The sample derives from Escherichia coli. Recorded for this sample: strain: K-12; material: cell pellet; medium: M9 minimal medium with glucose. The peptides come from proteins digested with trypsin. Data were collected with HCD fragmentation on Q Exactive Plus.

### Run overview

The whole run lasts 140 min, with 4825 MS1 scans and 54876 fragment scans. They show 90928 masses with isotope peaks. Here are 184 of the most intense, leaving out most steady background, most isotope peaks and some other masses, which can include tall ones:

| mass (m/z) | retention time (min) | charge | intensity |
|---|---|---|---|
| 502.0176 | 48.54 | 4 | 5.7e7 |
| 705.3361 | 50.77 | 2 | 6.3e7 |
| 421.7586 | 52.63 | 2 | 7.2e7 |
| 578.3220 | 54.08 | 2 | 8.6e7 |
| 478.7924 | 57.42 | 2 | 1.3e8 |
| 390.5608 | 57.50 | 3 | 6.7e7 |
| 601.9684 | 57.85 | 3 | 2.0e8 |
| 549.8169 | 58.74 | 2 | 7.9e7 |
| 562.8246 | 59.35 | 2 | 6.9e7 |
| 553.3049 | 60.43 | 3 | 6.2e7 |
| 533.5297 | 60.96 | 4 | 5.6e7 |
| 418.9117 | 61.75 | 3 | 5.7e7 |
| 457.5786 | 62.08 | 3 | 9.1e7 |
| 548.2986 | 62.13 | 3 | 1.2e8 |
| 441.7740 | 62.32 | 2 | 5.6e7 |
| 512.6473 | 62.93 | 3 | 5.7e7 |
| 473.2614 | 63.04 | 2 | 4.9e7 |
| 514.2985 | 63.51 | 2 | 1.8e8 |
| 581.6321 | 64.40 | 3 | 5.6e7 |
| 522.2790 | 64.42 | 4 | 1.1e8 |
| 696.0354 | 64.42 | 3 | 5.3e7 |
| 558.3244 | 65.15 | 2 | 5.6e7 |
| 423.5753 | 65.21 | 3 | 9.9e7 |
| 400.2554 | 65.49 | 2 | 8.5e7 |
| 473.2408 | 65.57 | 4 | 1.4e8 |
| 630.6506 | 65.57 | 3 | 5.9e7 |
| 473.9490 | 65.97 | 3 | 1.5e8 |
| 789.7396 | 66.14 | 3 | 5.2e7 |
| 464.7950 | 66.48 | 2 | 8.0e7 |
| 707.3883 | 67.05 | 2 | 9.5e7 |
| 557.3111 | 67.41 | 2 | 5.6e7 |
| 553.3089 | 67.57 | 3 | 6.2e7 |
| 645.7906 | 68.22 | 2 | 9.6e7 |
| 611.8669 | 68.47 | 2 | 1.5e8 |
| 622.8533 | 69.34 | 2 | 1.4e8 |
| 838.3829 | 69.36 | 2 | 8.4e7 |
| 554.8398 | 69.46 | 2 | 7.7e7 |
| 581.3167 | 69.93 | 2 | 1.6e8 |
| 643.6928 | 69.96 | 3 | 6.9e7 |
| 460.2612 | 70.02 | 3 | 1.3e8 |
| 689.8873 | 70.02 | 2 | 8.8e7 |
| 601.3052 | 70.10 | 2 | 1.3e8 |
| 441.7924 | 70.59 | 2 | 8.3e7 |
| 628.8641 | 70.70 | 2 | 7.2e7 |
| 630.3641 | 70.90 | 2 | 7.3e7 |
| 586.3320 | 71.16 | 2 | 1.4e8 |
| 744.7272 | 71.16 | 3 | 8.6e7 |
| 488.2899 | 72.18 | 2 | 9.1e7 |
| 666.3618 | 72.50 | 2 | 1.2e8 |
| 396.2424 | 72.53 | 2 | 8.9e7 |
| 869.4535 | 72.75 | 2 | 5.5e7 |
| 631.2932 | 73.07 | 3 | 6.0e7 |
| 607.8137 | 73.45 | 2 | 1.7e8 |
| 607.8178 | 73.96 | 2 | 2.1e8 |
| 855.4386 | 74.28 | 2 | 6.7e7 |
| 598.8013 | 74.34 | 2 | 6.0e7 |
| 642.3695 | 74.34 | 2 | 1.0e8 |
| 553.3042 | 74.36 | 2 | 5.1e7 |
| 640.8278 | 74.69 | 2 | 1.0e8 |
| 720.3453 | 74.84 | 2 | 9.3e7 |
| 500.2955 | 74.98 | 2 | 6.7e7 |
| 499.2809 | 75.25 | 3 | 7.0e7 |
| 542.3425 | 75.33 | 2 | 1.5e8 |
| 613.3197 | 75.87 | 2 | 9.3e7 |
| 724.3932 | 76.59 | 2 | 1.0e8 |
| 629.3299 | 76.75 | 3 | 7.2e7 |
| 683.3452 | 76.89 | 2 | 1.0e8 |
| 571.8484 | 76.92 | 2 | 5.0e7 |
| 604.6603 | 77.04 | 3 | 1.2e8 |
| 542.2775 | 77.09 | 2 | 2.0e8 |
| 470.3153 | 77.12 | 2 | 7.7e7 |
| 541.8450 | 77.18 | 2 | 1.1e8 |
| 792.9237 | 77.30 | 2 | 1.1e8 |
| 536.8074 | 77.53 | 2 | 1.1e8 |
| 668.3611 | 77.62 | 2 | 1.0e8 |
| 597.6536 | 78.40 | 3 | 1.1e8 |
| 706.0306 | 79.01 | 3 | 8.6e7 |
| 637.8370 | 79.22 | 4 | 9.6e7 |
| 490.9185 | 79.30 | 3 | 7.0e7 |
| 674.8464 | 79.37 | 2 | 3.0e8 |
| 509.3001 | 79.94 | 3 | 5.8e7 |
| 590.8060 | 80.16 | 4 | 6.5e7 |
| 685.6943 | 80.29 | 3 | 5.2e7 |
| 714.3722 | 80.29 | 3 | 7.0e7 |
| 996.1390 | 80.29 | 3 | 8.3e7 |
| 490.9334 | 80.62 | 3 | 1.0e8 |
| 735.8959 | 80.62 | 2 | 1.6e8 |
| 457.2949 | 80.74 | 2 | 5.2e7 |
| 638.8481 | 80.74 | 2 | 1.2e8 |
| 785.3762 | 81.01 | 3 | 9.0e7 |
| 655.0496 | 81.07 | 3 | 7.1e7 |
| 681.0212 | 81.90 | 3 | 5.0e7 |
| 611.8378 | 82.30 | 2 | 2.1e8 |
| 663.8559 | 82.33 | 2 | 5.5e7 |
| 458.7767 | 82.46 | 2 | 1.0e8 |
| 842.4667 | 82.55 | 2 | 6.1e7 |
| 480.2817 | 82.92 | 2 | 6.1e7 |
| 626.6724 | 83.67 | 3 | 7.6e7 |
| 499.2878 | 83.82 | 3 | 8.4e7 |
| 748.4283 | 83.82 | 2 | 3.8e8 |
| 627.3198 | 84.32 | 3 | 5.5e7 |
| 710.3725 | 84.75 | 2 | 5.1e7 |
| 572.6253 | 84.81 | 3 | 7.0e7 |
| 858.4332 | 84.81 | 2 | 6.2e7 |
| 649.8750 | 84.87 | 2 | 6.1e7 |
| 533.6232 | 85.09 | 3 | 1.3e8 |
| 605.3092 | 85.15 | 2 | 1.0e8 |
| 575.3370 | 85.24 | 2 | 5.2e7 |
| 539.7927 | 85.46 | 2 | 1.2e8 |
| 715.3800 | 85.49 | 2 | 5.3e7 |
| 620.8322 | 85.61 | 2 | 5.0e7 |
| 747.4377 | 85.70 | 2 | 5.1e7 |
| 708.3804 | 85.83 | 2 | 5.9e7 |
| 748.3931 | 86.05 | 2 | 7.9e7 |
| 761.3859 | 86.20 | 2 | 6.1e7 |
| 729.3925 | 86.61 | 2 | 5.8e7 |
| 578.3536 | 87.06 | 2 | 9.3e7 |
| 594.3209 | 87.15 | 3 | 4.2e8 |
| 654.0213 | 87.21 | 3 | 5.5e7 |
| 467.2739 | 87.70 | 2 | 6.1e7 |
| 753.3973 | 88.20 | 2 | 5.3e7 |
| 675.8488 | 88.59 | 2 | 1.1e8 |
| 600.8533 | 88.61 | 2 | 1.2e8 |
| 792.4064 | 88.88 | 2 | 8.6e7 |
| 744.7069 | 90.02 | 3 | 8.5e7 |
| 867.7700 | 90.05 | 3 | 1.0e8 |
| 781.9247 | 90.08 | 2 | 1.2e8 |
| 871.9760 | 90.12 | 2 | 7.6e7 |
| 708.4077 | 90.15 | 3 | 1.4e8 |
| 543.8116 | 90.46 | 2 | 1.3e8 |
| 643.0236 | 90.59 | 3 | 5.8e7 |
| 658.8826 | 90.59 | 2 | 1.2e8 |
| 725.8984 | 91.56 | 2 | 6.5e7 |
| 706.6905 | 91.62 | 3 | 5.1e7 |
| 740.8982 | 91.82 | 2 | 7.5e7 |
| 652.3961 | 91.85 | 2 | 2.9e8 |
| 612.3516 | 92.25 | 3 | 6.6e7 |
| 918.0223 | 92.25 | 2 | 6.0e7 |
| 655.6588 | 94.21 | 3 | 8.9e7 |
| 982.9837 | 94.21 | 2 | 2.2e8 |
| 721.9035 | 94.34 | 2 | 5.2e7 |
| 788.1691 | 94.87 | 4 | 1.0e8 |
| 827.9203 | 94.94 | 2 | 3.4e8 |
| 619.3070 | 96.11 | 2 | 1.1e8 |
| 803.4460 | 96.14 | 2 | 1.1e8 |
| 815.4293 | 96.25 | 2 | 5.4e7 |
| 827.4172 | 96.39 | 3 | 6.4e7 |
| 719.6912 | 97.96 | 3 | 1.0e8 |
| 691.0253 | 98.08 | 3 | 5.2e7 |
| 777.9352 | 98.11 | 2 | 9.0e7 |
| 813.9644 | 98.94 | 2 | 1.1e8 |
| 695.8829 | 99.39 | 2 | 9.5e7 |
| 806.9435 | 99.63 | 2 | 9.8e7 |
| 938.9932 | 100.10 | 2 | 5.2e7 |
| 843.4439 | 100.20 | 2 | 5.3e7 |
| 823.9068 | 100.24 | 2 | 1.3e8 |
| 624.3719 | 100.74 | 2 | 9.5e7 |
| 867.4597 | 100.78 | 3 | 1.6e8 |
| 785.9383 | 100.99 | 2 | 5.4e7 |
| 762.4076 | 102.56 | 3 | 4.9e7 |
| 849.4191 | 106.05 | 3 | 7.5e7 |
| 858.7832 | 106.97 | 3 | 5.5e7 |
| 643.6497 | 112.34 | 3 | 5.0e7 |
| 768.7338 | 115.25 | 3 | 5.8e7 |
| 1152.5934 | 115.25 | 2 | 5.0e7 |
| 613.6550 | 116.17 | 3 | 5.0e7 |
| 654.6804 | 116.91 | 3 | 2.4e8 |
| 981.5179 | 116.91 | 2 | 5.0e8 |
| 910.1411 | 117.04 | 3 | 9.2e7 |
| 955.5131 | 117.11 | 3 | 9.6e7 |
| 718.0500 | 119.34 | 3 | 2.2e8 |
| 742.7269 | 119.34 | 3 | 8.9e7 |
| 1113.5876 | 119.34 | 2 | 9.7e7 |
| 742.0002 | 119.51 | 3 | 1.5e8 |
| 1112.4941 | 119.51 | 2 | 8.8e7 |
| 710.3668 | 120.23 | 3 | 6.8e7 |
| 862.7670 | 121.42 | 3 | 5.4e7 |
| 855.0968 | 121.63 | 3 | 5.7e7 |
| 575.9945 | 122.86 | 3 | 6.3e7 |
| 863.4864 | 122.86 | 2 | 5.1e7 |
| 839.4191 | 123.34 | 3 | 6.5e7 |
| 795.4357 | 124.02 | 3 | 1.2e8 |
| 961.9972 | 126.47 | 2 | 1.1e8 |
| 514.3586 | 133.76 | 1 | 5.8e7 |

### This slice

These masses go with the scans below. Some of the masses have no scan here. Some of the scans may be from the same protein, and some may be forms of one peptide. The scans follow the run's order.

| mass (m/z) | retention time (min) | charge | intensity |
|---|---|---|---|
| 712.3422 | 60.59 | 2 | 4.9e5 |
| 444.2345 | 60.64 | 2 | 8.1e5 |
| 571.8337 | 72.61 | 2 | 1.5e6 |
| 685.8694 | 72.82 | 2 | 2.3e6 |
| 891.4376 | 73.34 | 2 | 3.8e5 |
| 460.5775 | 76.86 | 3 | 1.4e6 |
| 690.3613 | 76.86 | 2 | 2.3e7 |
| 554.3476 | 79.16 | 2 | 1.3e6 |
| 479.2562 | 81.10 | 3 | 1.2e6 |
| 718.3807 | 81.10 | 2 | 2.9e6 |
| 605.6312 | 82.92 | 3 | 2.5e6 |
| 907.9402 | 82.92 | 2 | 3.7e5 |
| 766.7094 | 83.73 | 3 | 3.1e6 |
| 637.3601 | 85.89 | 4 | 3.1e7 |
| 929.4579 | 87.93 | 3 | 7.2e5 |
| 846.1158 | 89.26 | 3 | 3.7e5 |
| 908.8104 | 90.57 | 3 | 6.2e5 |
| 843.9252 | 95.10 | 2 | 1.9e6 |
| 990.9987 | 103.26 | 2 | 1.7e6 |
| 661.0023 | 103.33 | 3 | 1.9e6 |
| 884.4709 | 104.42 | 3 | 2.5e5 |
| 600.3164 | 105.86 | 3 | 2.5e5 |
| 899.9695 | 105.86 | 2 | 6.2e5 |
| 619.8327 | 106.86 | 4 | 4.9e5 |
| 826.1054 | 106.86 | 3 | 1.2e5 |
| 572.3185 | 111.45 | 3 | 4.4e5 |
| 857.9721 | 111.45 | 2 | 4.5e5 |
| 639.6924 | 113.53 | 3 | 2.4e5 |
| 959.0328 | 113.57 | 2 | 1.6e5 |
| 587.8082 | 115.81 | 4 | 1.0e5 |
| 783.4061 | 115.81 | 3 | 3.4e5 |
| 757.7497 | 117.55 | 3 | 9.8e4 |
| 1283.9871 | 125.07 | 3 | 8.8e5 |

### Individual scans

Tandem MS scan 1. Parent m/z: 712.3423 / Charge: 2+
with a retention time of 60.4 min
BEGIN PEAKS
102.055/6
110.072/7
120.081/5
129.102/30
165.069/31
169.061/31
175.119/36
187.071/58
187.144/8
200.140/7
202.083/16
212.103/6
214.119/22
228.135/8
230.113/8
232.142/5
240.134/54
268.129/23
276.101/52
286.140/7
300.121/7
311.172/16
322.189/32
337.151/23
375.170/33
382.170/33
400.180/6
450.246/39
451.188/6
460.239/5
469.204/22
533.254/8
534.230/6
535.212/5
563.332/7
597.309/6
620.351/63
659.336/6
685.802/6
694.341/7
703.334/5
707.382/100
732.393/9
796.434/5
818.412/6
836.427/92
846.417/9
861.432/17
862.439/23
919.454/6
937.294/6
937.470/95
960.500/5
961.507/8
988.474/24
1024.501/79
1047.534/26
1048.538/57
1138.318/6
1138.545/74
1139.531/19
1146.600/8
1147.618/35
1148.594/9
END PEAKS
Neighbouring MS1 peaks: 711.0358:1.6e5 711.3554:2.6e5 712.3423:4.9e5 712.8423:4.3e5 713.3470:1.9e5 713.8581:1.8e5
Fragment annotation:
175.119  y_1 +R
322.189  y_2 +F
450.246  y_3 +Q
563.332  y_4 +L
620.351  y_5 +G
707.382  y_6 +S
836.427  y_7 +E
937.470  y_8 +T
1024.501  y_9 +S
1138.545  y_10 +N
187.071  b_2 +EG
286.140  b_3 +V
400.180  b_4 +N
818.412  y_7-H2O
919.454  y_8-H2O
460.239  y_8-H2O++
169.061  b_2-H2O
268.129  b_3-H2O
382.170  b_4-H2O
469.204  b_5-H2O
102.055  a_1
703.334  prec-H2O++
202.083  int. NS
214.119  int. VN
120.081  imm F
Likeliest peptide: EGVNSTESGLQFR
P(correct): 0.99

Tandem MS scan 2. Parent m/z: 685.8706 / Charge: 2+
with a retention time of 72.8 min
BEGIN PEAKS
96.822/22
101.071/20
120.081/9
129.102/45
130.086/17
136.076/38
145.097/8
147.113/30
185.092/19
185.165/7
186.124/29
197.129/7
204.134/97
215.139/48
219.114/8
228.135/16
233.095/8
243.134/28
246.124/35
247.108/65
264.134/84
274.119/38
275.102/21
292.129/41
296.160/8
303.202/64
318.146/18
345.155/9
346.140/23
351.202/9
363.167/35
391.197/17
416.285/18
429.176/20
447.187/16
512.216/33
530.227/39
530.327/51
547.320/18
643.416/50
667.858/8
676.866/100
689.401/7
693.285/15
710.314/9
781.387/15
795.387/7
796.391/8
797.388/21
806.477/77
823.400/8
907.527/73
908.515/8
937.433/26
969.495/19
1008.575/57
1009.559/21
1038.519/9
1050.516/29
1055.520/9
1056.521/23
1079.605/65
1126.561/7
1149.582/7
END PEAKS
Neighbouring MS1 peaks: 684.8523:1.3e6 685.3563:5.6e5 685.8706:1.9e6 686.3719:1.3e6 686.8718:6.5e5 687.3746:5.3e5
Fragment annotation:
147.113  y_1 +K
204.134  y_2 +G
303.202  y_3 +V
416.285  y_4 +I
530.327  y_5 +N
643.416  y_6 +I
806.477  y_7 +Y
907.527  y_8 +T
1008.575  y_9 +T
1079.605  y_10 +A
292.129  b_2 +QY
363.167  b_3 +A
129.102  y_1-H2O
130.086  y_1-NH3
186.124  y_2-H2O
274.119  b_2-H2O
275.102  b_2-NH3
345.155  b_3-H2O
346.140  b_3-NH3
447.187  b_4-NH3
710.314  b_6-H2O
823.400  b_7-H2O
937.433  b_8-H2O
1050.516  b_9-H2O
1149.582  b_10-H2O
101.071  a_1
264.134  a_2
676.866  prec-H2O++
228.135  int. IN
391.197  int. YIN
136.076  imm Y
Likeliest peptide: QYATTYINIVGK
P(correct): 0.99

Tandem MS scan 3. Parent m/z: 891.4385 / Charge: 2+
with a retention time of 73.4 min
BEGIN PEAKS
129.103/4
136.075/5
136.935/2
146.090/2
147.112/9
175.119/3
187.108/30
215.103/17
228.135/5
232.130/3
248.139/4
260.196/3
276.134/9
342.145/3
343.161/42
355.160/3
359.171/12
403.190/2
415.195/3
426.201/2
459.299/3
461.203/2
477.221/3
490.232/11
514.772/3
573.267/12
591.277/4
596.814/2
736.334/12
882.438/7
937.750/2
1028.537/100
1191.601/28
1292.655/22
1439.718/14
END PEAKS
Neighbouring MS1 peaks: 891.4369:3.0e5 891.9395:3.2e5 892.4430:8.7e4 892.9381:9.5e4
Fragment annotation:
147.112  y_1 +K
260.196  y_2 +L
1028.537  y_9
514.772  y_9++
1191.601  y_10 +Y
1292.655  y_11 +T
1439.718  y_12 +F
215.103  b_2 +DV
343.161  b_3 +Q
490.232  b_4 +F
591.277  b_5 +T
129.103  y_1-H2O
573.267  b_5-H2O
736.334  b_6-H2O
187.108  a_2
882.438  prec-H2O++
228.135  int. VQ
248.139  int. QF-CO
276.134  int. QF
355.160  int. PEQ
415.195  int. SQQA
136.075  imm Y
Likeliest peptide: DVQFTYPEQSQQALK
P(correct): 0.99

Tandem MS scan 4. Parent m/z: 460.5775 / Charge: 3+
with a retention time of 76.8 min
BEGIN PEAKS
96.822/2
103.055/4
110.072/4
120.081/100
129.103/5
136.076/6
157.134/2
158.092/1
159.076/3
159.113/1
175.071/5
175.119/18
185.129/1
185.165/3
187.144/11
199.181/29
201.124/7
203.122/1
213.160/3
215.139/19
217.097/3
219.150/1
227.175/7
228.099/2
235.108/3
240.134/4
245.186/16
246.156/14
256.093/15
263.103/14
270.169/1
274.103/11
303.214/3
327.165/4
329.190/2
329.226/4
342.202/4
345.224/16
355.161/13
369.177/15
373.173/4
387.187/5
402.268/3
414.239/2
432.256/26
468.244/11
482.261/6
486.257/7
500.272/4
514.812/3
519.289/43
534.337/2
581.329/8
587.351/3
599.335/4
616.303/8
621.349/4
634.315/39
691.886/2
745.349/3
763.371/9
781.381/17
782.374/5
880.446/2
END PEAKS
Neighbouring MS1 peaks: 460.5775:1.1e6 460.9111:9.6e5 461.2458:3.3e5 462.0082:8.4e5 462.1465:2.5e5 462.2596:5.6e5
Fragment annotation:
175.119  y_1 +R
246.156  y_2 +A
345.224  y_3 +V
432.256  y_4 +S
519.289  y_5 +S
634.315  y_6 +D
781.381  y_7 +F
880.446  y_8 +V
227.175  b_2 +LI
342.202  b_3 +D
500.272  b_5 +GT
599.335  b_6 +V
158.092  y_1-NH3
616.303  y_6-H2O
763.371  y_7-H2O
482.261  b_5-H2O
581.329  b_6-H2O
199.181  a_2
159.076  int. GT
175.071  int. SS
201.124  int. TV
235.108  int. FD-CO
256.093  int. DGT-H2O
263.103  int. FD
274.103  int. DGT
373.173  int. DGTV
387.187  int. IDGT
120.081  imm F
Likeliest peptide: LIDGTVFDSSVAR
P(correct): 0.99

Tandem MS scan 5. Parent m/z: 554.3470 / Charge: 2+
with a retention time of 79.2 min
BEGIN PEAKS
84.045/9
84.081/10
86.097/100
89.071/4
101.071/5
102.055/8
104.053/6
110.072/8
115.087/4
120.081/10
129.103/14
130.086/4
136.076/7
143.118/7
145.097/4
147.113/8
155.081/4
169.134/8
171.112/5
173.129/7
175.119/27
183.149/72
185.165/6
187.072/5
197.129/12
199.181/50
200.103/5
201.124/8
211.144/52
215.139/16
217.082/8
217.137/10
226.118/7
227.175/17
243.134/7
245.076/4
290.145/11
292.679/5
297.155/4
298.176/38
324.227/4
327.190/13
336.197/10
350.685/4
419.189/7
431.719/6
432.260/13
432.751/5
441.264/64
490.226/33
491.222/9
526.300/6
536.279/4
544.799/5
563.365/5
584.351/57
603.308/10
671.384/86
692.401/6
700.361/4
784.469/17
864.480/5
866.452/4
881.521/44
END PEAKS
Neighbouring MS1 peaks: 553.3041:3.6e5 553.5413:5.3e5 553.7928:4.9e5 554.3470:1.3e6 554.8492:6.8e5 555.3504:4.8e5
Fragment annotation:
175.119  y_1 +R
584.351  y_6
292.679  y_6++
671.384  y_7 +S
336.197  y_7++
784.469  y_8 +L
881.521  y_9 +P
441.264  y_9++
227.175  b_2 +LL
324.227  b_3 +P
327.190  y_7-H2O++
432.260  y_9-H2O++
432.751  y_9-NH3++
199.181  a_2
143.118  int. GL-CO
171.112  int. GL
173.129  int. LS-CO
183.149  int. LP-CO
201.124  int. LS
211.144  int. LP
226.118  int. PAG
298.176  int. PLS
86.097  imm L/I
Likeliest peptide: LLPLSPAGLAR
P(correct): 0.99
Probably mixed in: DESIRLDKPVMLGGPLAEDR/4 at m/z 553.54, with b_2 245.076, y_2 290.145, y_3 419.189, y_4 490.226, y_5 603.308, y_6 700.361

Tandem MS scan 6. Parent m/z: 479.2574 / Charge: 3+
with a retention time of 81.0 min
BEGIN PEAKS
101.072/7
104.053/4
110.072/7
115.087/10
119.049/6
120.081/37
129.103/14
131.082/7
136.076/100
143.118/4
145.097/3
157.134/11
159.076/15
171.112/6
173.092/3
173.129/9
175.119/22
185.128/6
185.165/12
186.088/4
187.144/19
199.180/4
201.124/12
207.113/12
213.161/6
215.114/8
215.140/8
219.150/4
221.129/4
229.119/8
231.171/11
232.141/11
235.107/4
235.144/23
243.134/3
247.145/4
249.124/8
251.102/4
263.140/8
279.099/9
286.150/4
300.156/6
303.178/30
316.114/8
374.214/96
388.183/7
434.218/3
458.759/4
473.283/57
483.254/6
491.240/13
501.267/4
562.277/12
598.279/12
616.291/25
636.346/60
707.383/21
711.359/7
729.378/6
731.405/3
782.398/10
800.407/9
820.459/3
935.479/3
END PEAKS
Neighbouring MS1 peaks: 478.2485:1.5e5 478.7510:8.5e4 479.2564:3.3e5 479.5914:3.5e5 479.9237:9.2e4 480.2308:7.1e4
Fragment annotation:
175.119  y_1 +R
232.141  y_2 +G
303.178  y_3 +A
374.214  y_4 +A
473.283  y_5 +V
636.346  y_6 +Y
707.383  y_7 +A
159.076  b_2 +TG
388.183  b_5 +SAA
501.267  b_6 +L
616.291  b_7 +D
729.378  b_8 +L
800.407  b_9 +A
215.114  y_2-NH3
286.150  y_3-NH3
483.254  b_6-H2O
598.279  b_7-H2O
782.398  b_9-H2O
131.082  a_2
143.118  int. VA-CO
157.134  int. AL-CO
171.112  int. VA
185.128  int. AL
201.124  int. LD-CO
207.113  int. AY-CO
229.119  int. LD
235.107  int. AY
235.144  int. YV-CO
263.140  int. YV
300.156  int. ALD
136.076  imm Y
Likeliest peptide: TGSAALDLAYVAAGR
P(correct): 0.99

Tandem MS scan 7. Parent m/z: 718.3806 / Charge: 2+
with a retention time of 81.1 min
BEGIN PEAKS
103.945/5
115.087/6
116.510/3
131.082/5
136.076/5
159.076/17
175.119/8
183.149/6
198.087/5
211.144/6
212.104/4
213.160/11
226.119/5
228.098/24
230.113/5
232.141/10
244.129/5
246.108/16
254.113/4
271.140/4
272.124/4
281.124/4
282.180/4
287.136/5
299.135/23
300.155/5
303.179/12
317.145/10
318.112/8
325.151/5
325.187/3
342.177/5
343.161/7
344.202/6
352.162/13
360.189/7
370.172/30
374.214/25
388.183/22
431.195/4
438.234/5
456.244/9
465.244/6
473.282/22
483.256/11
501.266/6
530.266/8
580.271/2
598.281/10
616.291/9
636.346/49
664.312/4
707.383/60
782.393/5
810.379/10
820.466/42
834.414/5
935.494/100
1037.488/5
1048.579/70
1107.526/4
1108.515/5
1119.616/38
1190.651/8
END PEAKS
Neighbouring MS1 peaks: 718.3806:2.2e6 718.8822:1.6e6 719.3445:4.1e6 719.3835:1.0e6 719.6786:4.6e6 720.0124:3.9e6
Same neutral mass as scan 6, at another charge and at about the same time. The peaks in common include scan 6's b_7, y_1, y_2, y_3, y_4, y_5, y_6 and y_7.
Fragment annotation:
175.119  y_1 +R
232.141  y_2 +G
303.179  y_3 +A
374.214  y_4 +A
473.282  y_5 +V
636.346  y_6 +Y
707.383  y_7 +A
820.466  y_8 +L
935.494  y_9 +D
1048.579  y_10 +L
1119.616  y_11 +A
1190.651  y_12 +A
159.076  b_2 +TG
246.108  b_3 +S
317.145  b_4 +A
388.183  b_5 +A
501.266  b_6 +L
616.291  b_7 +D
228.098  b_3-H2O
299.135  b_4-H2O
370.172  b_5-H2O
483.256  b_6-H2O
598.281  b_7-H2O
131.082  a_2
360.189  a_5
212.104  int. SAA-H2O
230.113  int. SAA
287.136  int. GSAA
300.155  int. ALD
136.076  imm Y
Likeliest peptide: TGSAALDLAYVAAGR
P(correct): 0.99

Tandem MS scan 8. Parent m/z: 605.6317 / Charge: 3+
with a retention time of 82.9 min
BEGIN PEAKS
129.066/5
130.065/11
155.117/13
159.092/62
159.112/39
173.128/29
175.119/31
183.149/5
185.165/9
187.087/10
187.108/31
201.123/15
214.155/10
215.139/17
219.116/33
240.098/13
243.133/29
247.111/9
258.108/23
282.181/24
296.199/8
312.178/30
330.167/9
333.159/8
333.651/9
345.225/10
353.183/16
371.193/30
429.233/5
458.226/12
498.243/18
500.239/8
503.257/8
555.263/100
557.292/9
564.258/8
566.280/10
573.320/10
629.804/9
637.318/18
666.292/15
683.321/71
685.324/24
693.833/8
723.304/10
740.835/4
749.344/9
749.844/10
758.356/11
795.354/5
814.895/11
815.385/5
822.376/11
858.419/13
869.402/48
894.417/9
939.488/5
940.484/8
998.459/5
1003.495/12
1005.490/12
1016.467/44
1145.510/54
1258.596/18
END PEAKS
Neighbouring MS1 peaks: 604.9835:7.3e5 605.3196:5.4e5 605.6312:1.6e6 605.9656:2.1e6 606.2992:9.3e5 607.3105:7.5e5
Fragment annotation:
175.119  y_1 +R
312.178  y_2 +H
498.243  y_4 +GE
555.263  y_5 +G
683.321  y_6 +Q
869.402  y_7 +W
1016.467  y_8 +F
1145.510  y_9 +E
1258.596  y_10 +I
629.804  y_10++
693.833  y_11++ +Q
758.356  y_12++ +E
814.895  y_13++ +L
858.419  y_14++ +S
187.108  b_2 +VS
429.233  b_4 +LE
557.292  b_5 +Q
666.292  y_6-NH3
333.159  y_6-H2O++
333.651  y_6-NH3++
998.459  y_8-H2O
564.258  y_9-H2O++
685.324  y_11-NH3++
749.344  y_12-H2O++
749.844  y_12-NH3++
282.181  b_3-H2O
159.112  a_2
173.128  int. SL-CO
201.123  int. SL
215.139  int. LE-CO
240.098  int. EQ-H2O
243.133  int. LE
258.108  int. EQ
330.167  int. SLE
353.183  int. LEQ-H2O
371.193  int. LEQ
458.226  int. SLEQ
500.239  int. EQIE
159.092  imm W
Likeliest peptide: VSLEQIEFWQGGEHR
P(correct): 0.99

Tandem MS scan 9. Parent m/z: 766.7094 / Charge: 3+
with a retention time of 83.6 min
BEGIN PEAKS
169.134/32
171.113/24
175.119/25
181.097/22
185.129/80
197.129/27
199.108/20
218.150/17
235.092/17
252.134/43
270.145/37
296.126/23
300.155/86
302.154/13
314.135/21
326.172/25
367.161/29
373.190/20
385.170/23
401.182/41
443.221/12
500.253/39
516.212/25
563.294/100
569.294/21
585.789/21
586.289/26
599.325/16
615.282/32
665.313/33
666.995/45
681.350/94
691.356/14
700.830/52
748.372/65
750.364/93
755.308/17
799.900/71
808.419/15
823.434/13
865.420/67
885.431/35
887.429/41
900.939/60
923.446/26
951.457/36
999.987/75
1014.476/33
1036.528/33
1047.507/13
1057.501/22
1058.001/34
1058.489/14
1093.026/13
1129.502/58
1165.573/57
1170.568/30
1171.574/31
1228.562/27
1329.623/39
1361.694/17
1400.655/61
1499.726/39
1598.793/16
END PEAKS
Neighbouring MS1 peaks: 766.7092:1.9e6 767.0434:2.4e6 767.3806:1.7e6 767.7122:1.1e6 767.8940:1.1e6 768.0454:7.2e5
Fragment annotation:
175.119  y_1 +R
563.294  y_4 +PYQ
691.356  y_5 +Q
748.372  y_6 +G
885.431  y_7 +H
443.221  y_7++
1014.476  y_8 +E
1129.502  y_9 +D
1228.562  y_10 +V
1329.623  y_11 +T
665.313  y_11++
1400.655  y_12 +A
700.830  y_12++
1499.726  y_13 +V
750.364  y_13++
1598.793  y_14 +V
799.900  y_14++
865.420  y_15++ +M
900.939  y_16++ +A
951.457  y_17++ +T
999.987  y_18++ +P
666.995  y_18+++
1057.501  y_19++ +D
1093.026  y_20++ +A
185.129  b_2 +LA
300.155  b_3 +D
569.294  b_6 +PTA
171.113  int. VA
181.097  int. PT-H2O
199.108  int. PT
296.126  int. DPT-H2O
302.154  int. AMV
314.135  int. DPT
385.170  int. ADPT
401.182  int. PTAM
500.253  int. PTAMV
599.325  int. PTAMVV
1058.001  y_19++ iso1
Likeliest peptide: LADPTAMVVATVDEHGQPYQR
P(correct): 0.99
Probably mixed in: ATPVELDFSQVEKA/2 at m/z 767.39, with y_2 218.150, b_3 270.145, y_7 808.419, y_8 923.446, y_9 1036.528, y_10 1165.573, y_12 1361.694

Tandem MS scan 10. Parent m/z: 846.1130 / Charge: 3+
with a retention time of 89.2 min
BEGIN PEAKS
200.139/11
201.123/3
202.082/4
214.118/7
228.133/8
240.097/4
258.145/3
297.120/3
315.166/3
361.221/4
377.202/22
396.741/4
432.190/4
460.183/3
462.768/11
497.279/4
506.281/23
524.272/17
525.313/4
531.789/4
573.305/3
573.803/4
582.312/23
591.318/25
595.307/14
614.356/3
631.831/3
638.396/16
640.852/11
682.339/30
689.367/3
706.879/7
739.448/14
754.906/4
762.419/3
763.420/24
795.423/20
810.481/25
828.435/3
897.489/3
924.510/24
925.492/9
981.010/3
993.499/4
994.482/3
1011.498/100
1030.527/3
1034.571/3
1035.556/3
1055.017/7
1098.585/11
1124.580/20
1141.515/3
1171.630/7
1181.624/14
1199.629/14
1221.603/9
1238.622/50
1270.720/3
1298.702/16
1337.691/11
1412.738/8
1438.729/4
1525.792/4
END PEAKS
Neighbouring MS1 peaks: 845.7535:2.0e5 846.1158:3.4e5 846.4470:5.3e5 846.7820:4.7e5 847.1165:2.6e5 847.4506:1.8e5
Fragment annotation:
377.202  y_3 +TEK
524.272  y_4 +F
595.307  y_5 +A
682.339  y_6 +S
795.423  y_7 +L
1011.498  y_9 +SE
1124.580  y_10 +I
1238.622  y_11 +N
1337.691  y_12 +V
1438.729  y_13 +T
525.313  b_5
638.396  b_6 +L
739.448  b_7 +T
810.481  b_8 +A
462.768  b_9++ +N
506.281  b_10++ +S
1098.585  b_11 +S
1199.629  b_12 +T
1298.702  b_13 +V
1412.738  b_14 +N
706.879  b_14++
763.420  b_15++ +I
258.145  y_2-H2O
1221.603  y_11-NH3
361.221  b_7-H2O++
396.741  b_8-H2O++
497.279  b_10-H2O++
1181.624  b_12-H2O
591.318  b_12-H2O++
640.852  b_13-H2O++
754.906  b_15-NH3++
200.139  int. NI-CO
201.123  int. SL
202.082  int. NS
214.118  int. VN
228.133  int. NI
315.166  int. TVN
Likeliest peptide: RPSLALTANSSTVNISELSAFTEK
P(correct): 0.99

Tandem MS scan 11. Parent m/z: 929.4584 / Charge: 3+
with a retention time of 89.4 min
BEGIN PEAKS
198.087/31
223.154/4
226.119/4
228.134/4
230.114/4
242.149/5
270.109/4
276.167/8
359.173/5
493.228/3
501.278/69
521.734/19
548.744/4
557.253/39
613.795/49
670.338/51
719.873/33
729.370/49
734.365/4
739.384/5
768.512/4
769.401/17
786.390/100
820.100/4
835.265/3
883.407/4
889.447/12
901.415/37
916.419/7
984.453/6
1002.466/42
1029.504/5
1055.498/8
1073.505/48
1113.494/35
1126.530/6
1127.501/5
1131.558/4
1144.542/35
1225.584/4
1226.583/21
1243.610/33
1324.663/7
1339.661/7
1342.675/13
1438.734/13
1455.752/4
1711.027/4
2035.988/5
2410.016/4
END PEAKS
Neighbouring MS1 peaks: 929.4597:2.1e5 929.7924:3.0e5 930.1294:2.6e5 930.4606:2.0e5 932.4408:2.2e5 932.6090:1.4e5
Fragment annotation: none made
Likeliest peptide: unidentified

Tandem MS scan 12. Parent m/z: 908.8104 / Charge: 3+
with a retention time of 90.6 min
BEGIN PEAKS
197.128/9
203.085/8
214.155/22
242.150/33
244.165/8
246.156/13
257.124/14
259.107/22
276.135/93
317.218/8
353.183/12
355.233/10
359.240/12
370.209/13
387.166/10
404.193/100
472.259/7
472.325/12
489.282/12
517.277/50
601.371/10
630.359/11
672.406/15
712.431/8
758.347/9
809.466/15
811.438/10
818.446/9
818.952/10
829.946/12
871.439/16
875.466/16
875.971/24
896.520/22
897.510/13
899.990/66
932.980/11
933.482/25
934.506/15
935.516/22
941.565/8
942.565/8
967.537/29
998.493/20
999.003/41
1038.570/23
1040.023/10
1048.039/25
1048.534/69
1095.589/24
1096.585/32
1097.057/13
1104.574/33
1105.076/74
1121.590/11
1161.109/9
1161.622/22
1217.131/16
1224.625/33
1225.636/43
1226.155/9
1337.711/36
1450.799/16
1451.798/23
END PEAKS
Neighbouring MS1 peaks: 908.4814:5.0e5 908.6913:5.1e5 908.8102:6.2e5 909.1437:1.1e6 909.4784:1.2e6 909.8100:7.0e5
Fragment annotation:
246.156  y_2 +AR
359.240  y_3 +L
472.325  y_4 +L
601.371  y_5 +E
672.406  y_6 +A
809.466  y_7 +H
967.537  y_9 +GT
1095.589  y_10 +Q
1224.625  y_11 +E
1337.711  y_12 +I
1450.799  y_13 +I
818.446  y_15++ +GQ
875.466  y_16++ +N
932.980  y_17++ +D
998.493  y_18++ +M
1048.039  y_19++ +V
1104.574  y_20++ +I
1161.109  y_21++ +I
276.135  b_2 +FQ
404.193  b_3 +Q
517.277  b_4 +I
630.359  b_5 +I
259.107  b_2-NH3
387.166  b_3-NH3
489.282  a_4
214.155  int. QI-CO
242.150  int. QI
257.124  int. QQ
355.233  int. QII
370.209  int. QQI
818.952  y_15++ iso1
875.971  y_16++ iso1
999.003  y_18++ iso1
1096.585  y_10 iso1
1105.076  y_20++ iso1
1225.636  y_11 iso1
1451.798  y_13 iso1
Likeliest peptide: FQQIIVMDNGQIIEQGTHAELLAR
P(correct): 0.99

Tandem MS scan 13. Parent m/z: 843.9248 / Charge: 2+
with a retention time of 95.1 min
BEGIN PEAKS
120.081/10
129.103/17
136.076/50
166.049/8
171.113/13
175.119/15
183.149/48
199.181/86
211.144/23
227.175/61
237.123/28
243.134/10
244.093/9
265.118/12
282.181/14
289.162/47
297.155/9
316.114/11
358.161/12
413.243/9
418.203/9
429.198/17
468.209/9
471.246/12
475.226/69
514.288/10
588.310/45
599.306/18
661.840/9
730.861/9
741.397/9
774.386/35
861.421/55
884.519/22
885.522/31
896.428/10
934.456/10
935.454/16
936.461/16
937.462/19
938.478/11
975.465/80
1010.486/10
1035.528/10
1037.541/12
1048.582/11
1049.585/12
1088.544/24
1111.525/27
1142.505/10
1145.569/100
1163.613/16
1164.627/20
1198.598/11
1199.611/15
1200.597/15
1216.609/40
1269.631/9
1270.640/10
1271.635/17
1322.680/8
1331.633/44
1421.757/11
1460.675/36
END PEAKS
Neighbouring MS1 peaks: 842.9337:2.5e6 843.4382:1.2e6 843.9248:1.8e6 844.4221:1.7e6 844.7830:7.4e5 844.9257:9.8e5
Fragment annotation:
175.119  y_1 +R
289.162  y_3 +GG
418.203  y_4 +E
475.226  y_5 +G
588.310  y_6 +L
774.386  y_7 +W
861.421  y_8 +S
975.465  y_9 +N
1088.544  y_10 +L
1145.569  y_11 +G
1216.609  y_12 +A
1331.633  y_13 +D
1460.675  y_14 +E
227.175  b_2 +LL
471.246  b_4 +ED
599.306  b_6 +AG
1198.598  y_12-H2O
896.428  b_9-NH3
199.181  a_2
171.113  int. GL
243.134  int. LE
244.093  int. DAG
316.114  int. EDA
358.161  int. LED
429.198  int. LEDA
1199.611  y_12-H2O iso1
Likeliest peptide: LLEDAGLNSWLGEGGR
P(correct): 0.99

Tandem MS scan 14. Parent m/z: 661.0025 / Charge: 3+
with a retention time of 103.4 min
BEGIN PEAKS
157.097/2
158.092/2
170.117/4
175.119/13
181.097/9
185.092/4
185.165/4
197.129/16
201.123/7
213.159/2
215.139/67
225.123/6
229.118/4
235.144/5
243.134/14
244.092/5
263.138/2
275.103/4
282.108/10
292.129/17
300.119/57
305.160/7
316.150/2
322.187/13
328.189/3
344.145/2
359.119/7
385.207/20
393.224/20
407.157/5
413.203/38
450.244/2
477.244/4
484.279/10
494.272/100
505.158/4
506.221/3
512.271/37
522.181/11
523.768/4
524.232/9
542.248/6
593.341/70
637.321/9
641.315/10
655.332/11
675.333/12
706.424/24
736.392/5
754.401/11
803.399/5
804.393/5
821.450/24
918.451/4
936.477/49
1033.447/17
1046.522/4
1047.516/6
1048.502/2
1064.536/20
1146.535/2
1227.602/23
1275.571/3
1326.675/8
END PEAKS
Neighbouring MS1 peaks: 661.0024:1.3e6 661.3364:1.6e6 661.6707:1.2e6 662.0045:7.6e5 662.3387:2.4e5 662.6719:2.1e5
Fragment annotation:
175.119  y_1 +R
322.187  y_2 +F
393.224  y_3 +A
494.272  y_4 +T
593.341  y_5 +V
706.424  y_6 +L
821.450  y_7 +D
936.477  y_8 +D
1064.536  y_9 +Q
1227.602  y_10 +Y
1326.675  y_11 +V
243.134  b_2 +EI
542.248  b_5 +PSD
655.332  b_6 +I
754.401  b_7 +V
1275.571  b_11
158.092  y_1-NH3
305.160  y_2-NH3
477.244  y_4-NH3
1046.522  y_9-H2O
1047.516  y_9-NH3
523.768  y_9-H2O++
225.123  b_2-H2O
524.232  b_5-H2O
637.321  b_6-H2O
736.392  b_7-H2O
215.139  a_2
157.097  int. PS-CO
185.092  int. PS
185.165  int. IV-CO
201.123  int. VT
213.159  int. IV
229.118  int. DI
235.144  int. VY-CO
244.092  int. QD
263.138  int. VY
282.108  int. PSD-H2O
292.129  int. YQ
300.119  int. PSD
316.150  int. SDI
328.189  int. DIV
344.145  int. DDL
359.119  int. QDD
407.157  int. YQD
413.203  int. IPSD
506.221  int. VYQD
512.271  int. PSDIV
522.181  int. YQDD
675.333  int. PSDIVY
Likeliest peptide: EIPSDIVYQDDLVTAFR
P(correct): 0.99

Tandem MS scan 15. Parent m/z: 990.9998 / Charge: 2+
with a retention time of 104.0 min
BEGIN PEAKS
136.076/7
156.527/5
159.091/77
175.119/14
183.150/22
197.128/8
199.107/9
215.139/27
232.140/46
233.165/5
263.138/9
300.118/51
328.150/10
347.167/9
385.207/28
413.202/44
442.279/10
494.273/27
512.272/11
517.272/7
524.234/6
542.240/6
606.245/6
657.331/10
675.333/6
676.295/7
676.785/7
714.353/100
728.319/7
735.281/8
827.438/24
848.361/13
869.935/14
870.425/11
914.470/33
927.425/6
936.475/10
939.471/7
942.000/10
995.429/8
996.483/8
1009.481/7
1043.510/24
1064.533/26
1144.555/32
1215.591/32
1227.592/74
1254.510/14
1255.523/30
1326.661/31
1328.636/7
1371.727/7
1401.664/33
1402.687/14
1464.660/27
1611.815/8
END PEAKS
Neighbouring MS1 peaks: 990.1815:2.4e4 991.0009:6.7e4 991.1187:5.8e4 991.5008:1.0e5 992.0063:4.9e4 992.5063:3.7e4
Same neutral mass as scan 14, at another charge. Shared peaks include scan 14's b_5, y_1, y_4, y_8, y_9, y_10 and y_11.
Fragment annotation:
175.119  y_1 +R
494.273  y_4 +TAF
936.475  y_8
1064.533  y_9 +Q
1227.592  y_10 +Y
1326.661  y_11 +V
869.935  y_15++
542.240  b_5
524.234  b_5-H2O
215.139  a_2
300.118  int. PSD
413.202  int. IPSD
512.272  int. PSDIV
675.333  int. PSDIVY
136.076  imm Y
Likeliest peptide: EIPSDIVYQDDLVTAFR
P(correct): 0.99

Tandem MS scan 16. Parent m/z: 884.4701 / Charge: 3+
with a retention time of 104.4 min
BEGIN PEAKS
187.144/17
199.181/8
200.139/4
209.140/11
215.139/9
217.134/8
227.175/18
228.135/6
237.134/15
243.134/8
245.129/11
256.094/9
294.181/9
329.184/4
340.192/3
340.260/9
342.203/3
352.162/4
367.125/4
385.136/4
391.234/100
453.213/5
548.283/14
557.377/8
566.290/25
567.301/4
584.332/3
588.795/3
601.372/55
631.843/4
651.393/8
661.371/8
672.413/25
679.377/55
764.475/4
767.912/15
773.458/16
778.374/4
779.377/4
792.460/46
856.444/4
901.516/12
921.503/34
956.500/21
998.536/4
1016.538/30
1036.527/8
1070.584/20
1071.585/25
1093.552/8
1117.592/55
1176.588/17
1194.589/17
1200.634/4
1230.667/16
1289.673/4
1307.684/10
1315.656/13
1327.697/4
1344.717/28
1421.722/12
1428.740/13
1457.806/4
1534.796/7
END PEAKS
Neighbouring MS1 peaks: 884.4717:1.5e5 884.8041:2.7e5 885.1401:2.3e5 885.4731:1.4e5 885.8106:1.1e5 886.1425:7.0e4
Fragment annotation:
294.181  y_2 +FK
391.234  y_3 +P
601.372  y_5 +PL
672.413  y_6 +A
773.458  y_7 +T
901.516  y_8 +Q
1016.538  y_9 +D
1117.592  y_10 +T
1230.667  y_11 +L
1344.717  y_12 +N
1457.806  y_13 +L
237.134  b_2 +HV
352.162  b_3 +D
453.213  b_4 +T
566.290  b_5 +I
679.377  b_6 +L
340.192  b_6++
792.460  b_7 +L
921.503  b_8 +E
1036.527  b_9 +N[+0.9840]
1093.552  b_10 +G
1194.589  b_11 +T
1307.684  b_12 +L
1421.722  b_13 +N
1534.796  b_14 +L
767.912  b_14++
998.536  y_9-H2O
1327.697  y_12-NH3
548.283  b_5-H2O
661.371  b_6-H2O
1176.588  b_11-H2O
588.795  b_11-H2O++
1289.673  b_12-H2O
209.140  a_2
187.144  int. TI-CO
199.181  int. IL-CO
200.139  int. LN-CO
215.139  int. TI
217.134  int. PF-CO
227.175  int. IL
228.135  int. LN
243.134  int. LE
245.129  int. PF
329.184  int. TLN
340.260  int. ILL
Likeliest peptide: HVDTILLEN[+0.9840]GTLNLTDQTAPLPFK
P(correct): 0.99

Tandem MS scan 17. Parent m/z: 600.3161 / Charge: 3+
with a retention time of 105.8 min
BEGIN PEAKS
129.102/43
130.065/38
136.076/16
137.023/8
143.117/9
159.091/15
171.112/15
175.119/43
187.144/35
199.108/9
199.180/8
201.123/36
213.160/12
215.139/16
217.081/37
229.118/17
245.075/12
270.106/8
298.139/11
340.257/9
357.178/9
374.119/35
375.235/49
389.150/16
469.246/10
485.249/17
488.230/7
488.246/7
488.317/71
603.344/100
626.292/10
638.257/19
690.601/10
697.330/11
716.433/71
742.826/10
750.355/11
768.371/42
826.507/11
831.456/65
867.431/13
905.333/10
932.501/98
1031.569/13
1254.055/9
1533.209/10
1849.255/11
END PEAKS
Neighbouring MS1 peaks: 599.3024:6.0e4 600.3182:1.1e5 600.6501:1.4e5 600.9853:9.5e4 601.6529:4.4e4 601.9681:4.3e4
Fragment annotation:
175.119  y_1 +R
375.235  y_3 +SL
488.317  y_4 +L
603.344  y_5 +D
716.433  y_6 +L
831.456  y_7 +D
932.501  y_8 +T
1031.569  y_9 +V
697.330  b_6
768.371  b_7 +A
867.431  b_8 +V
750.355  b_7-H2O
143.117  int. AV-CO
171.112  int. AV
201.123  int. VT
217.081  int. TD
229.118  int. DL
270.106  int. GPD
159.091  imm W
Likeliest peptide: LQGPDWAVTDLDLSLR
P(correct): 0.98

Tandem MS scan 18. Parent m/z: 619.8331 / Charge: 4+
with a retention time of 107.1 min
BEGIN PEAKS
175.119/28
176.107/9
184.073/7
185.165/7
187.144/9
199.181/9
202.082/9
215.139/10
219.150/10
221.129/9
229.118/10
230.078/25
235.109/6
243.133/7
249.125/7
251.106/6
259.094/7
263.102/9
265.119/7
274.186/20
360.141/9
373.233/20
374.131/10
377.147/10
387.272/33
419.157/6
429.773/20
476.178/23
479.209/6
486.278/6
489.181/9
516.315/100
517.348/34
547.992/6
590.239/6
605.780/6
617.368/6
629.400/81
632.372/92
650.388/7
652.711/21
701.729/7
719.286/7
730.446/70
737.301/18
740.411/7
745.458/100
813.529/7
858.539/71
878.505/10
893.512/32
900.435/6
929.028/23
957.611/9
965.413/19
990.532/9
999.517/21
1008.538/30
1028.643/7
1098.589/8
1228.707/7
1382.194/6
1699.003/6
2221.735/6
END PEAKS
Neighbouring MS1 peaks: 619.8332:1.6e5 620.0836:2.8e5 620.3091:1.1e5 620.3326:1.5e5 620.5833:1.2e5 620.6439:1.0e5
Fragment annotation:
517.348  y_4
632.372  y_5 +D
745.458  y_6 +I
373.233  y_6++
858.539  y_7 +I
429.773  y_7++
957.611  y_8 +V
1028.643  y_9 +A
650.388  y_12++ +AAE
547.992  y_15+++ +VDK
878.505  y_16++ +N
929.028  y_17++ +T
652.711  y_18+++ +V
701.729  y_19+++ +F
374.131  b_4
377.147  int. NDF
Likeliest peptide: GSNDFVTNVDKAAEAVIIDTIRK
P(correct): 0.99
Probably mixed in: FTTEEEIDYTIELVR/3 at m/z 619.98, with y_1 175.119, b_2 249.125, y_2 274.186, y_3 387.272, y_4 516.315, y_5 629.400, y_6 730.446, b_6 737.301, y_7 893.512, b_8 965.413, y_8 1008.538

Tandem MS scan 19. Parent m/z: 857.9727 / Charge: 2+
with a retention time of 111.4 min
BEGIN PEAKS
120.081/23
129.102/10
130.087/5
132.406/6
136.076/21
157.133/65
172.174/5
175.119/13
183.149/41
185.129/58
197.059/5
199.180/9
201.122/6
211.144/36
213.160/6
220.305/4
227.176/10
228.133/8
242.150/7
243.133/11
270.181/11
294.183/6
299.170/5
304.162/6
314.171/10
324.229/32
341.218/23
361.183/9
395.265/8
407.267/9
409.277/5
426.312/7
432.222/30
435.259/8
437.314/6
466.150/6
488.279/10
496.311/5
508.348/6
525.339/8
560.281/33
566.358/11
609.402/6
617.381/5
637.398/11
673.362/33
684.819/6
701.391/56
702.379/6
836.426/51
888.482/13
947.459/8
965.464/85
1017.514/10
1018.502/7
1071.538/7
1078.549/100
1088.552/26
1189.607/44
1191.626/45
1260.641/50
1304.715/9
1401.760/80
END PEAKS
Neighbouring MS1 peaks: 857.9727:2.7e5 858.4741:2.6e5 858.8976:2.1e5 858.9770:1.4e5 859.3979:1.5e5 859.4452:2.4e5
Fragment annotation:
175.119  y_1 +R
304.162  y_2 +E
361.183  y_3 +G
432.222  y_4 +A
560.281  y_5 +Q
673.362  y_6 +L
836.426  y_7 +Y
965.464  y_8 +E
1078.549  y_9 +L
1191.626  y_10 +L
1304.715  y_11 +L
1401.760  y_12 +P
701.391  y_12++
185.129  b_2 +AI
314.171  b_3 +E
637.398  b_6 +PLL
947.459  y_8-H2O
157.133  a_2
183.149  int. PL-CO
199.180  int. LL-CO
211.144  int. PL
227.176  int. LL
242.150  int. LQ
243.133  int. IE
324.229  int. PLL
437.314  int. PLLL
566.358  int. PLLLE
136.076  imm Y
Likeliest peptide: AIEPLLLEYLQAGER
P(correct): 0.99

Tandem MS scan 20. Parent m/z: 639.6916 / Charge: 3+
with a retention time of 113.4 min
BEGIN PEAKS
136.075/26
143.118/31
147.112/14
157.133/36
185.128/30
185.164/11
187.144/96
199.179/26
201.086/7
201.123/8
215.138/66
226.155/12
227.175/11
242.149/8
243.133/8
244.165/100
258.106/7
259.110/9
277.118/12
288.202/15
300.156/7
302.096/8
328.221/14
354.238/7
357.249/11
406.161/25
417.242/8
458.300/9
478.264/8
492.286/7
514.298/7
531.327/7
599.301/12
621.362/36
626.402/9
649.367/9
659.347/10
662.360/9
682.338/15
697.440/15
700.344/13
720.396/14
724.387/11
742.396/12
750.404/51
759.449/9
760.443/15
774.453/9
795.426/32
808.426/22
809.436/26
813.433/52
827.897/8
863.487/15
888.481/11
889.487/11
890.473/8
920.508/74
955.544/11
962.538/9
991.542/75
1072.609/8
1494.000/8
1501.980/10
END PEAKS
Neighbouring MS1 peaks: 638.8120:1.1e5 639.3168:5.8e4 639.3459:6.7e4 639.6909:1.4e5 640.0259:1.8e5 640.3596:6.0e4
Fragment annotation:
147.112  y_1 +K
244.165  y_2 +P
357.249  y_3 +L
458.300  y_4 +T
621.362  y_5 +Y
750.404  y_6 +E
863.487  y_7 +L
920.508  y_8 +G
991.542  y_9 +A
795.426  y_15++
215.138  b_2 +TL
328.221  b_3 +I
742.396  b_7
813.433  b_8 +A
226.155  y_2-H2O
724.387  b_7-H2O
187.144  a_2
157.133  int. AI-CO
185.128  int. AI
199.179  int. LI-CO
227.175  int. LI
242.149  int. IAG
243.133  int. LE
258.106  int. DAA
300.156  int. GLE
302.096  int. DDA
136.075  imm Y
Likeliest peptide: TLILDDAAIAGLEYTLPK
P(correct): 0.99

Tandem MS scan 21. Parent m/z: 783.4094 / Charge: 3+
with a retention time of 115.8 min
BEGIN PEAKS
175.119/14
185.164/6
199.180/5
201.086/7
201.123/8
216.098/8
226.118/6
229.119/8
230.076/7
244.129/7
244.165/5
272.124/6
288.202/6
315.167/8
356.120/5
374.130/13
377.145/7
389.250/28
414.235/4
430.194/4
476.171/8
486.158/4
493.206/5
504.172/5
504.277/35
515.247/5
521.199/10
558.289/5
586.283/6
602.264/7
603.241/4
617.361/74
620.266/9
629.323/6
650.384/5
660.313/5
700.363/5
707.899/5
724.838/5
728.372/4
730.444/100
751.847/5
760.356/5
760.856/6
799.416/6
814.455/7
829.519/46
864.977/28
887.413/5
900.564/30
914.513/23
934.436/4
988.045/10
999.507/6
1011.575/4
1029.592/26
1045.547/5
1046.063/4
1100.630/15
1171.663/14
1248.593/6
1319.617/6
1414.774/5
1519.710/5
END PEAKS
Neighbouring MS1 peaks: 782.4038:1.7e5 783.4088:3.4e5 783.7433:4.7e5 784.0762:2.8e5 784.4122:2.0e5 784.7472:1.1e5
Against scan 18, the neutral mass is about 128.10 Da lighter. The peaks in common include that scan's b_4. Shifted by that mass: that scan's y_4 to 389.250 (y_3 here), y_5 to 504.277 (y_4 here), y_6 to 617.361 (y_5 here), y_7 to 730.444 (y_6 here), y_8 to 829.519 (y_7 here).
Fragment annotation:
175.119  y_1 +R
288.202  y_2 +I
389.250  y_3 +T
504.277  y_4 +D
617.361  y_5 +I
730.444  y_6 +I
829.519  y_7 +V
1029.592  y_9 +EA
1100.630  y_10 +A
1171.663  y_11 +A
650.384  y_12++ +K
1414.774  y_13 +D
707.899  y_13++
814.455  y_15++ +NV
864.977  y_16++ +T
914.513  y_17++ +V
988.045  y_18++ +F
1045.547  y_19++ +D
374.130  b_4
521.199  b_5 +F
620.266  b_6 +V
934.436  b_9 +TNV
1248.593  b_12 +DKA
1319.617  b_13 +A
660.313  b_13++
724.838  b_14++ +E
1519.710  b_15 +A
760.356  b_15++
244.129  y_4-NH3++
1011.575  y_9-H2O
356.120  b_4-H2O
504.172  b_5-NH3
602.264  b_6-H2O
603.241  b_6-NH3
751.847  b_15-NH3++
493.206  a_5
201.086  int. AE
201.123  int. VT
216.098  int. TN
229.119  int. ID
230.076  int. ND
272.124  int. AAE
315.167  int. VTN
377.145  int. NDF
414.235  int. VTNV
430.194  int. TNVD
760.856  b_15++ iso1
Likeliest peptide: GSNDFVTNVDKAAEAVIIDTIR
P(correct): 0.99

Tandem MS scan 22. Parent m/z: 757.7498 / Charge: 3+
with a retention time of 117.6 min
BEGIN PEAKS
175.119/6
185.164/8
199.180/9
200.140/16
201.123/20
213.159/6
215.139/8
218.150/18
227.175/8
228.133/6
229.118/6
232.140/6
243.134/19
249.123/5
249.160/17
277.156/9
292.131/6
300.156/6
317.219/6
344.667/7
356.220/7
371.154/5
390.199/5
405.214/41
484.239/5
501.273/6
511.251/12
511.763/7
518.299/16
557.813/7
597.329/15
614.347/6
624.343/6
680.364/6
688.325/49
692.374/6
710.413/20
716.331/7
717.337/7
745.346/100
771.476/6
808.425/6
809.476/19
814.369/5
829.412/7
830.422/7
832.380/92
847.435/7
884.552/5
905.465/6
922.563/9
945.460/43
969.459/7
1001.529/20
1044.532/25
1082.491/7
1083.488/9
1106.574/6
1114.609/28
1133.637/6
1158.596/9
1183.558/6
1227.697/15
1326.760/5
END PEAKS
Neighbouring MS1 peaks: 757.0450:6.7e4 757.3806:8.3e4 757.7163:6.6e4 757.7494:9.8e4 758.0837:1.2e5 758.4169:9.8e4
Fragment annotation:
175.119  y_1 +R
232.140  y_2 +G
688.325  y_6
344.667  y_6++
745.346  y_7 +G
832.380  y_8 +S
945.460  y_9 +L
1044.532  y_10 +V
277.156  b_2 +LY
405.214  b_3 +Q
518.299  b_4 +L
1001.529  b_9
1114.609  b_10 +L
1227.697  b_11 +L
1326.760  b_12 +V
814.369  y_8-H2O
501.273  b_4-NH3
249.160  a_2
185.164  int. LV-CO
199.180  int. LL-CO
201.123  int. LS
213.159  int. LV
215.139  int. EL-CO
227.175  int. LL
243.134  int. EL
292.131  int. YQ
356.220  int. ELL
371.154  int. PGSE
484.239  int. PGSEL
Likeliest peptide: LYQLPGSELLLVLSGPETEGR
P(correct): 0.90

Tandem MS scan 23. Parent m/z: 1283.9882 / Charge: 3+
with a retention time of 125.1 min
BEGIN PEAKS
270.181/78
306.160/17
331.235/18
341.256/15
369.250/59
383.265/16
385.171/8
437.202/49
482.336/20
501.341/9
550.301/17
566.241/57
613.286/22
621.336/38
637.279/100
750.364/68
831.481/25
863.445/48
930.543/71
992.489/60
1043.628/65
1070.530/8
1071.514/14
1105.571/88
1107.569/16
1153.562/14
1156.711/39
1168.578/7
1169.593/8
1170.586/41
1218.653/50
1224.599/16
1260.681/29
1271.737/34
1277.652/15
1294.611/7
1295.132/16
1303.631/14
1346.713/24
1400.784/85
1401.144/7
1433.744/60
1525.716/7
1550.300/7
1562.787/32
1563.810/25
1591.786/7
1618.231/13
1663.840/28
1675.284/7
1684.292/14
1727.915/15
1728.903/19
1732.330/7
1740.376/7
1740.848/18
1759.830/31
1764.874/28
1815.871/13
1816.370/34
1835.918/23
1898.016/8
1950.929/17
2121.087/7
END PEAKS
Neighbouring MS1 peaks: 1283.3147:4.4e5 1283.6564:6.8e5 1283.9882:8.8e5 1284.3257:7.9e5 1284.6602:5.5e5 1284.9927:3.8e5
Fragment annotation:
306.160  y_2 +MR
437.202  y_3 +M
566.241  y_4 +E
637.279  y_5 +A
750.364  y_6 +L
863.445  y_7 +L
992.489  y_8 +E
1105.571  y_9 +L
1218.653  y_10 +I
1346.713  y_11 +Q
1433.744  y_12 +S
1562.787  y_13 +E
1663.840  y_14 +T
1764.874  y_15 +T
1835.918  y_16 +A
1950.929  y_17 +D
2121.087  y_19 +GL
1224.599  y_22++ +PTE
550.301  b_5
621.336  b_6 +A
831.481  b_8 +PL
930.543  b_9 +V
1043.628  b_10 +L
1156.711  b_11 +L
1271.737  b_12 +D
1400.784  b_13 +E
1727.915  b_16 +PTE
1898.016  b_18 +GL
1277.652  prec-NH3+++
385.171  int. PTEG
613.286  int. PTEGLD
Likeliest peptide: ALLHDAPLVLLDEPTEGLDATTESQILELLAEMMR as its M+2 isotope
P(correct): 0.90

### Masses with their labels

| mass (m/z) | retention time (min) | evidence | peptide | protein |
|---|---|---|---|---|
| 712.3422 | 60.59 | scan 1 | EGVNSTESGLQFR | fklB |
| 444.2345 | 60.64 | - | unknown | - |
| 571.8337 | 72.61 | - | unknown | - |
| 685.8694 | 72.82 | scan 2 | QYATTYINIVGK | suhB |
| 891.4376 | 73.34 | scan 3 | DVQFTYPEQSQQALK | cydC |
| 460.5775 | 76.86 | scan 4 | LIDGTVFDSSVAR | fklB |
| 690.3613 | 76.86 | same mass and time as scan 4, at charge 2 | LIDGTVFDSSVAR | fklB |
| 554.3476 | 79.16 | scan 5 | LLPLSPAGLAR | cydC |
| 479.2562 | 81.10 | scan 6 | TGSAALDLAYVAAGR | suhB |
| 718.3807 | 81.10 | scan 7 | TGSAALDLAYVAAGR | suhB |
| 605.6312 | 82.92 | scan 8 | VSLEQIEFWQGGEHR | pdxH |
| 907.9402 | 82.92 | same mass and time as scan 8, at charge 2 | VSLEQIEFWQGGEHR | pdxH |
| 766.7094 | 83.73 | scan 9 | LADPTAMVVATVDEHGQPYQR | pdxH |
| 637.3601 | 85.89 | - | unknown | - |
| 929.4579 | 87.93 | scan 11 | unknown | - |
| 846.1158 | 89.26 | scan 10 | RPSLALTANSSTVNISELSAFTEK | yicH |
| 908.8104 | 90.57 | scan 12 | FQQIIVMDNGQIIEQGTHAELLAR | cydC |
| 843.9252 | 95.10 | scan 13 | LLEDAGLNSWLGEGGR | cydC |
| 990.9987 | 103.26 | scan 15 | EIPSDIVYQDDLVTAFR | hinT |
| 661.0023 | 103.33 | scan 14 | EIPSDIVYQDDLVTAFR | hinT |
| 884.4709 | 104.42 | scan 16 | HVDTILLEN[+0.9840]GTLNLTDQTAPLPFK | yicH |
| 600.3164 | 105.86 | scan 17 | LQGPDWAVTDLDLSLR | yicH |
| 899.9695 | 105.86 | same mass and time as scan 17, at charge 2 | LQGPDWAVTDLDLSLR | yicH |
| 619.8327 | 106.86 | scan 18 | GSNDFVTNVDKAAEAVIIDTIRK | suhB |
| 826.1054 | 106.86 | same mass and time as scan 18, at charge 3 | GSNDFVTNVDKAAEAVIIDTIRK | suhB |
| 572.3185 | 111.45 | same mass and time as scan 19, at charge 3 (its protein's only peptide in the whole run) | AIEPLLLEYLQAGER | mobA (rests on one peptide) |
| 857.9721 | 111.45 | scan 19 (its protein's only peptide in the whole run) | AIEPLLLEYLQAGER | mobA (rests on one peptide) |
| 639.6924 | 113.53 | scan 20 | TLILDDAAIAGLEYTLPK | yicH |
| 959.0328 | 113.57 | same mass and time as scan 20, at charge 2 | TLILDDAAIAGLEYTLPK | yicH |
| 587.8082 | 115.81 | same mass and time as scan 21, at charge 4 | GSNDFVTNVDKAAEAVIIDTIR | suhB |
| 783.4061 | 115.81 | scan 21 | GSNDFVTNVDKAAEAVIIDTIR | suhB |
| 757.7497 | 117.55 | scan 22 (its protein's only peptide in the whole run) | LYQLPGSELLLVLSGPETEGR | pdeA (rests on one peptide) |
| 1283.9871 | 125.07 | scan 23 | ALLHDAPLVLLDEPTEGLDATTESQILELLAEMMR as its M+2 isotope | cydC |

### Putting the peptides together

- Scans 1 and 4: 2 peptides of FKBP-type 22 kDa peptidyl-prolyl cis-trans isomerase (fklB, P0A9L3). These scans cover residues 95-107 and 131-143 of its 206 residues.
- Scans 2, 6, 7, 18 and 21: 4 peptides of Nus factor SuhB (suhB, P0ADG6). These scans cover residues 35-57, 163-174 and 185-199 of its 267 residues.
- Scans 3, 5, 12, 13 and 23: 5 peptides of Glutathione/L-cysteine transport system ATP-binding/permease protein CydC (cydC, P23886). These scans cover residues 103-113, 343-357, 458-473, 488-522 and 539-562 of its 573 residues.
- Scans 8 and 9: 2 peptides of Pyridoxine/pyridoxamine 5'-phosphate oxidase (pdxH, Q8X647). These scans cover residues 47-67 and 183-197 of its 218 residues.
- Scans 10, 16, 17 and 20: 4 peptides of AsmA family protein YicH (yicH, P31433). These scans cover residues 97-120, 263-278, 348-365 and 446-469 of its 569 residues.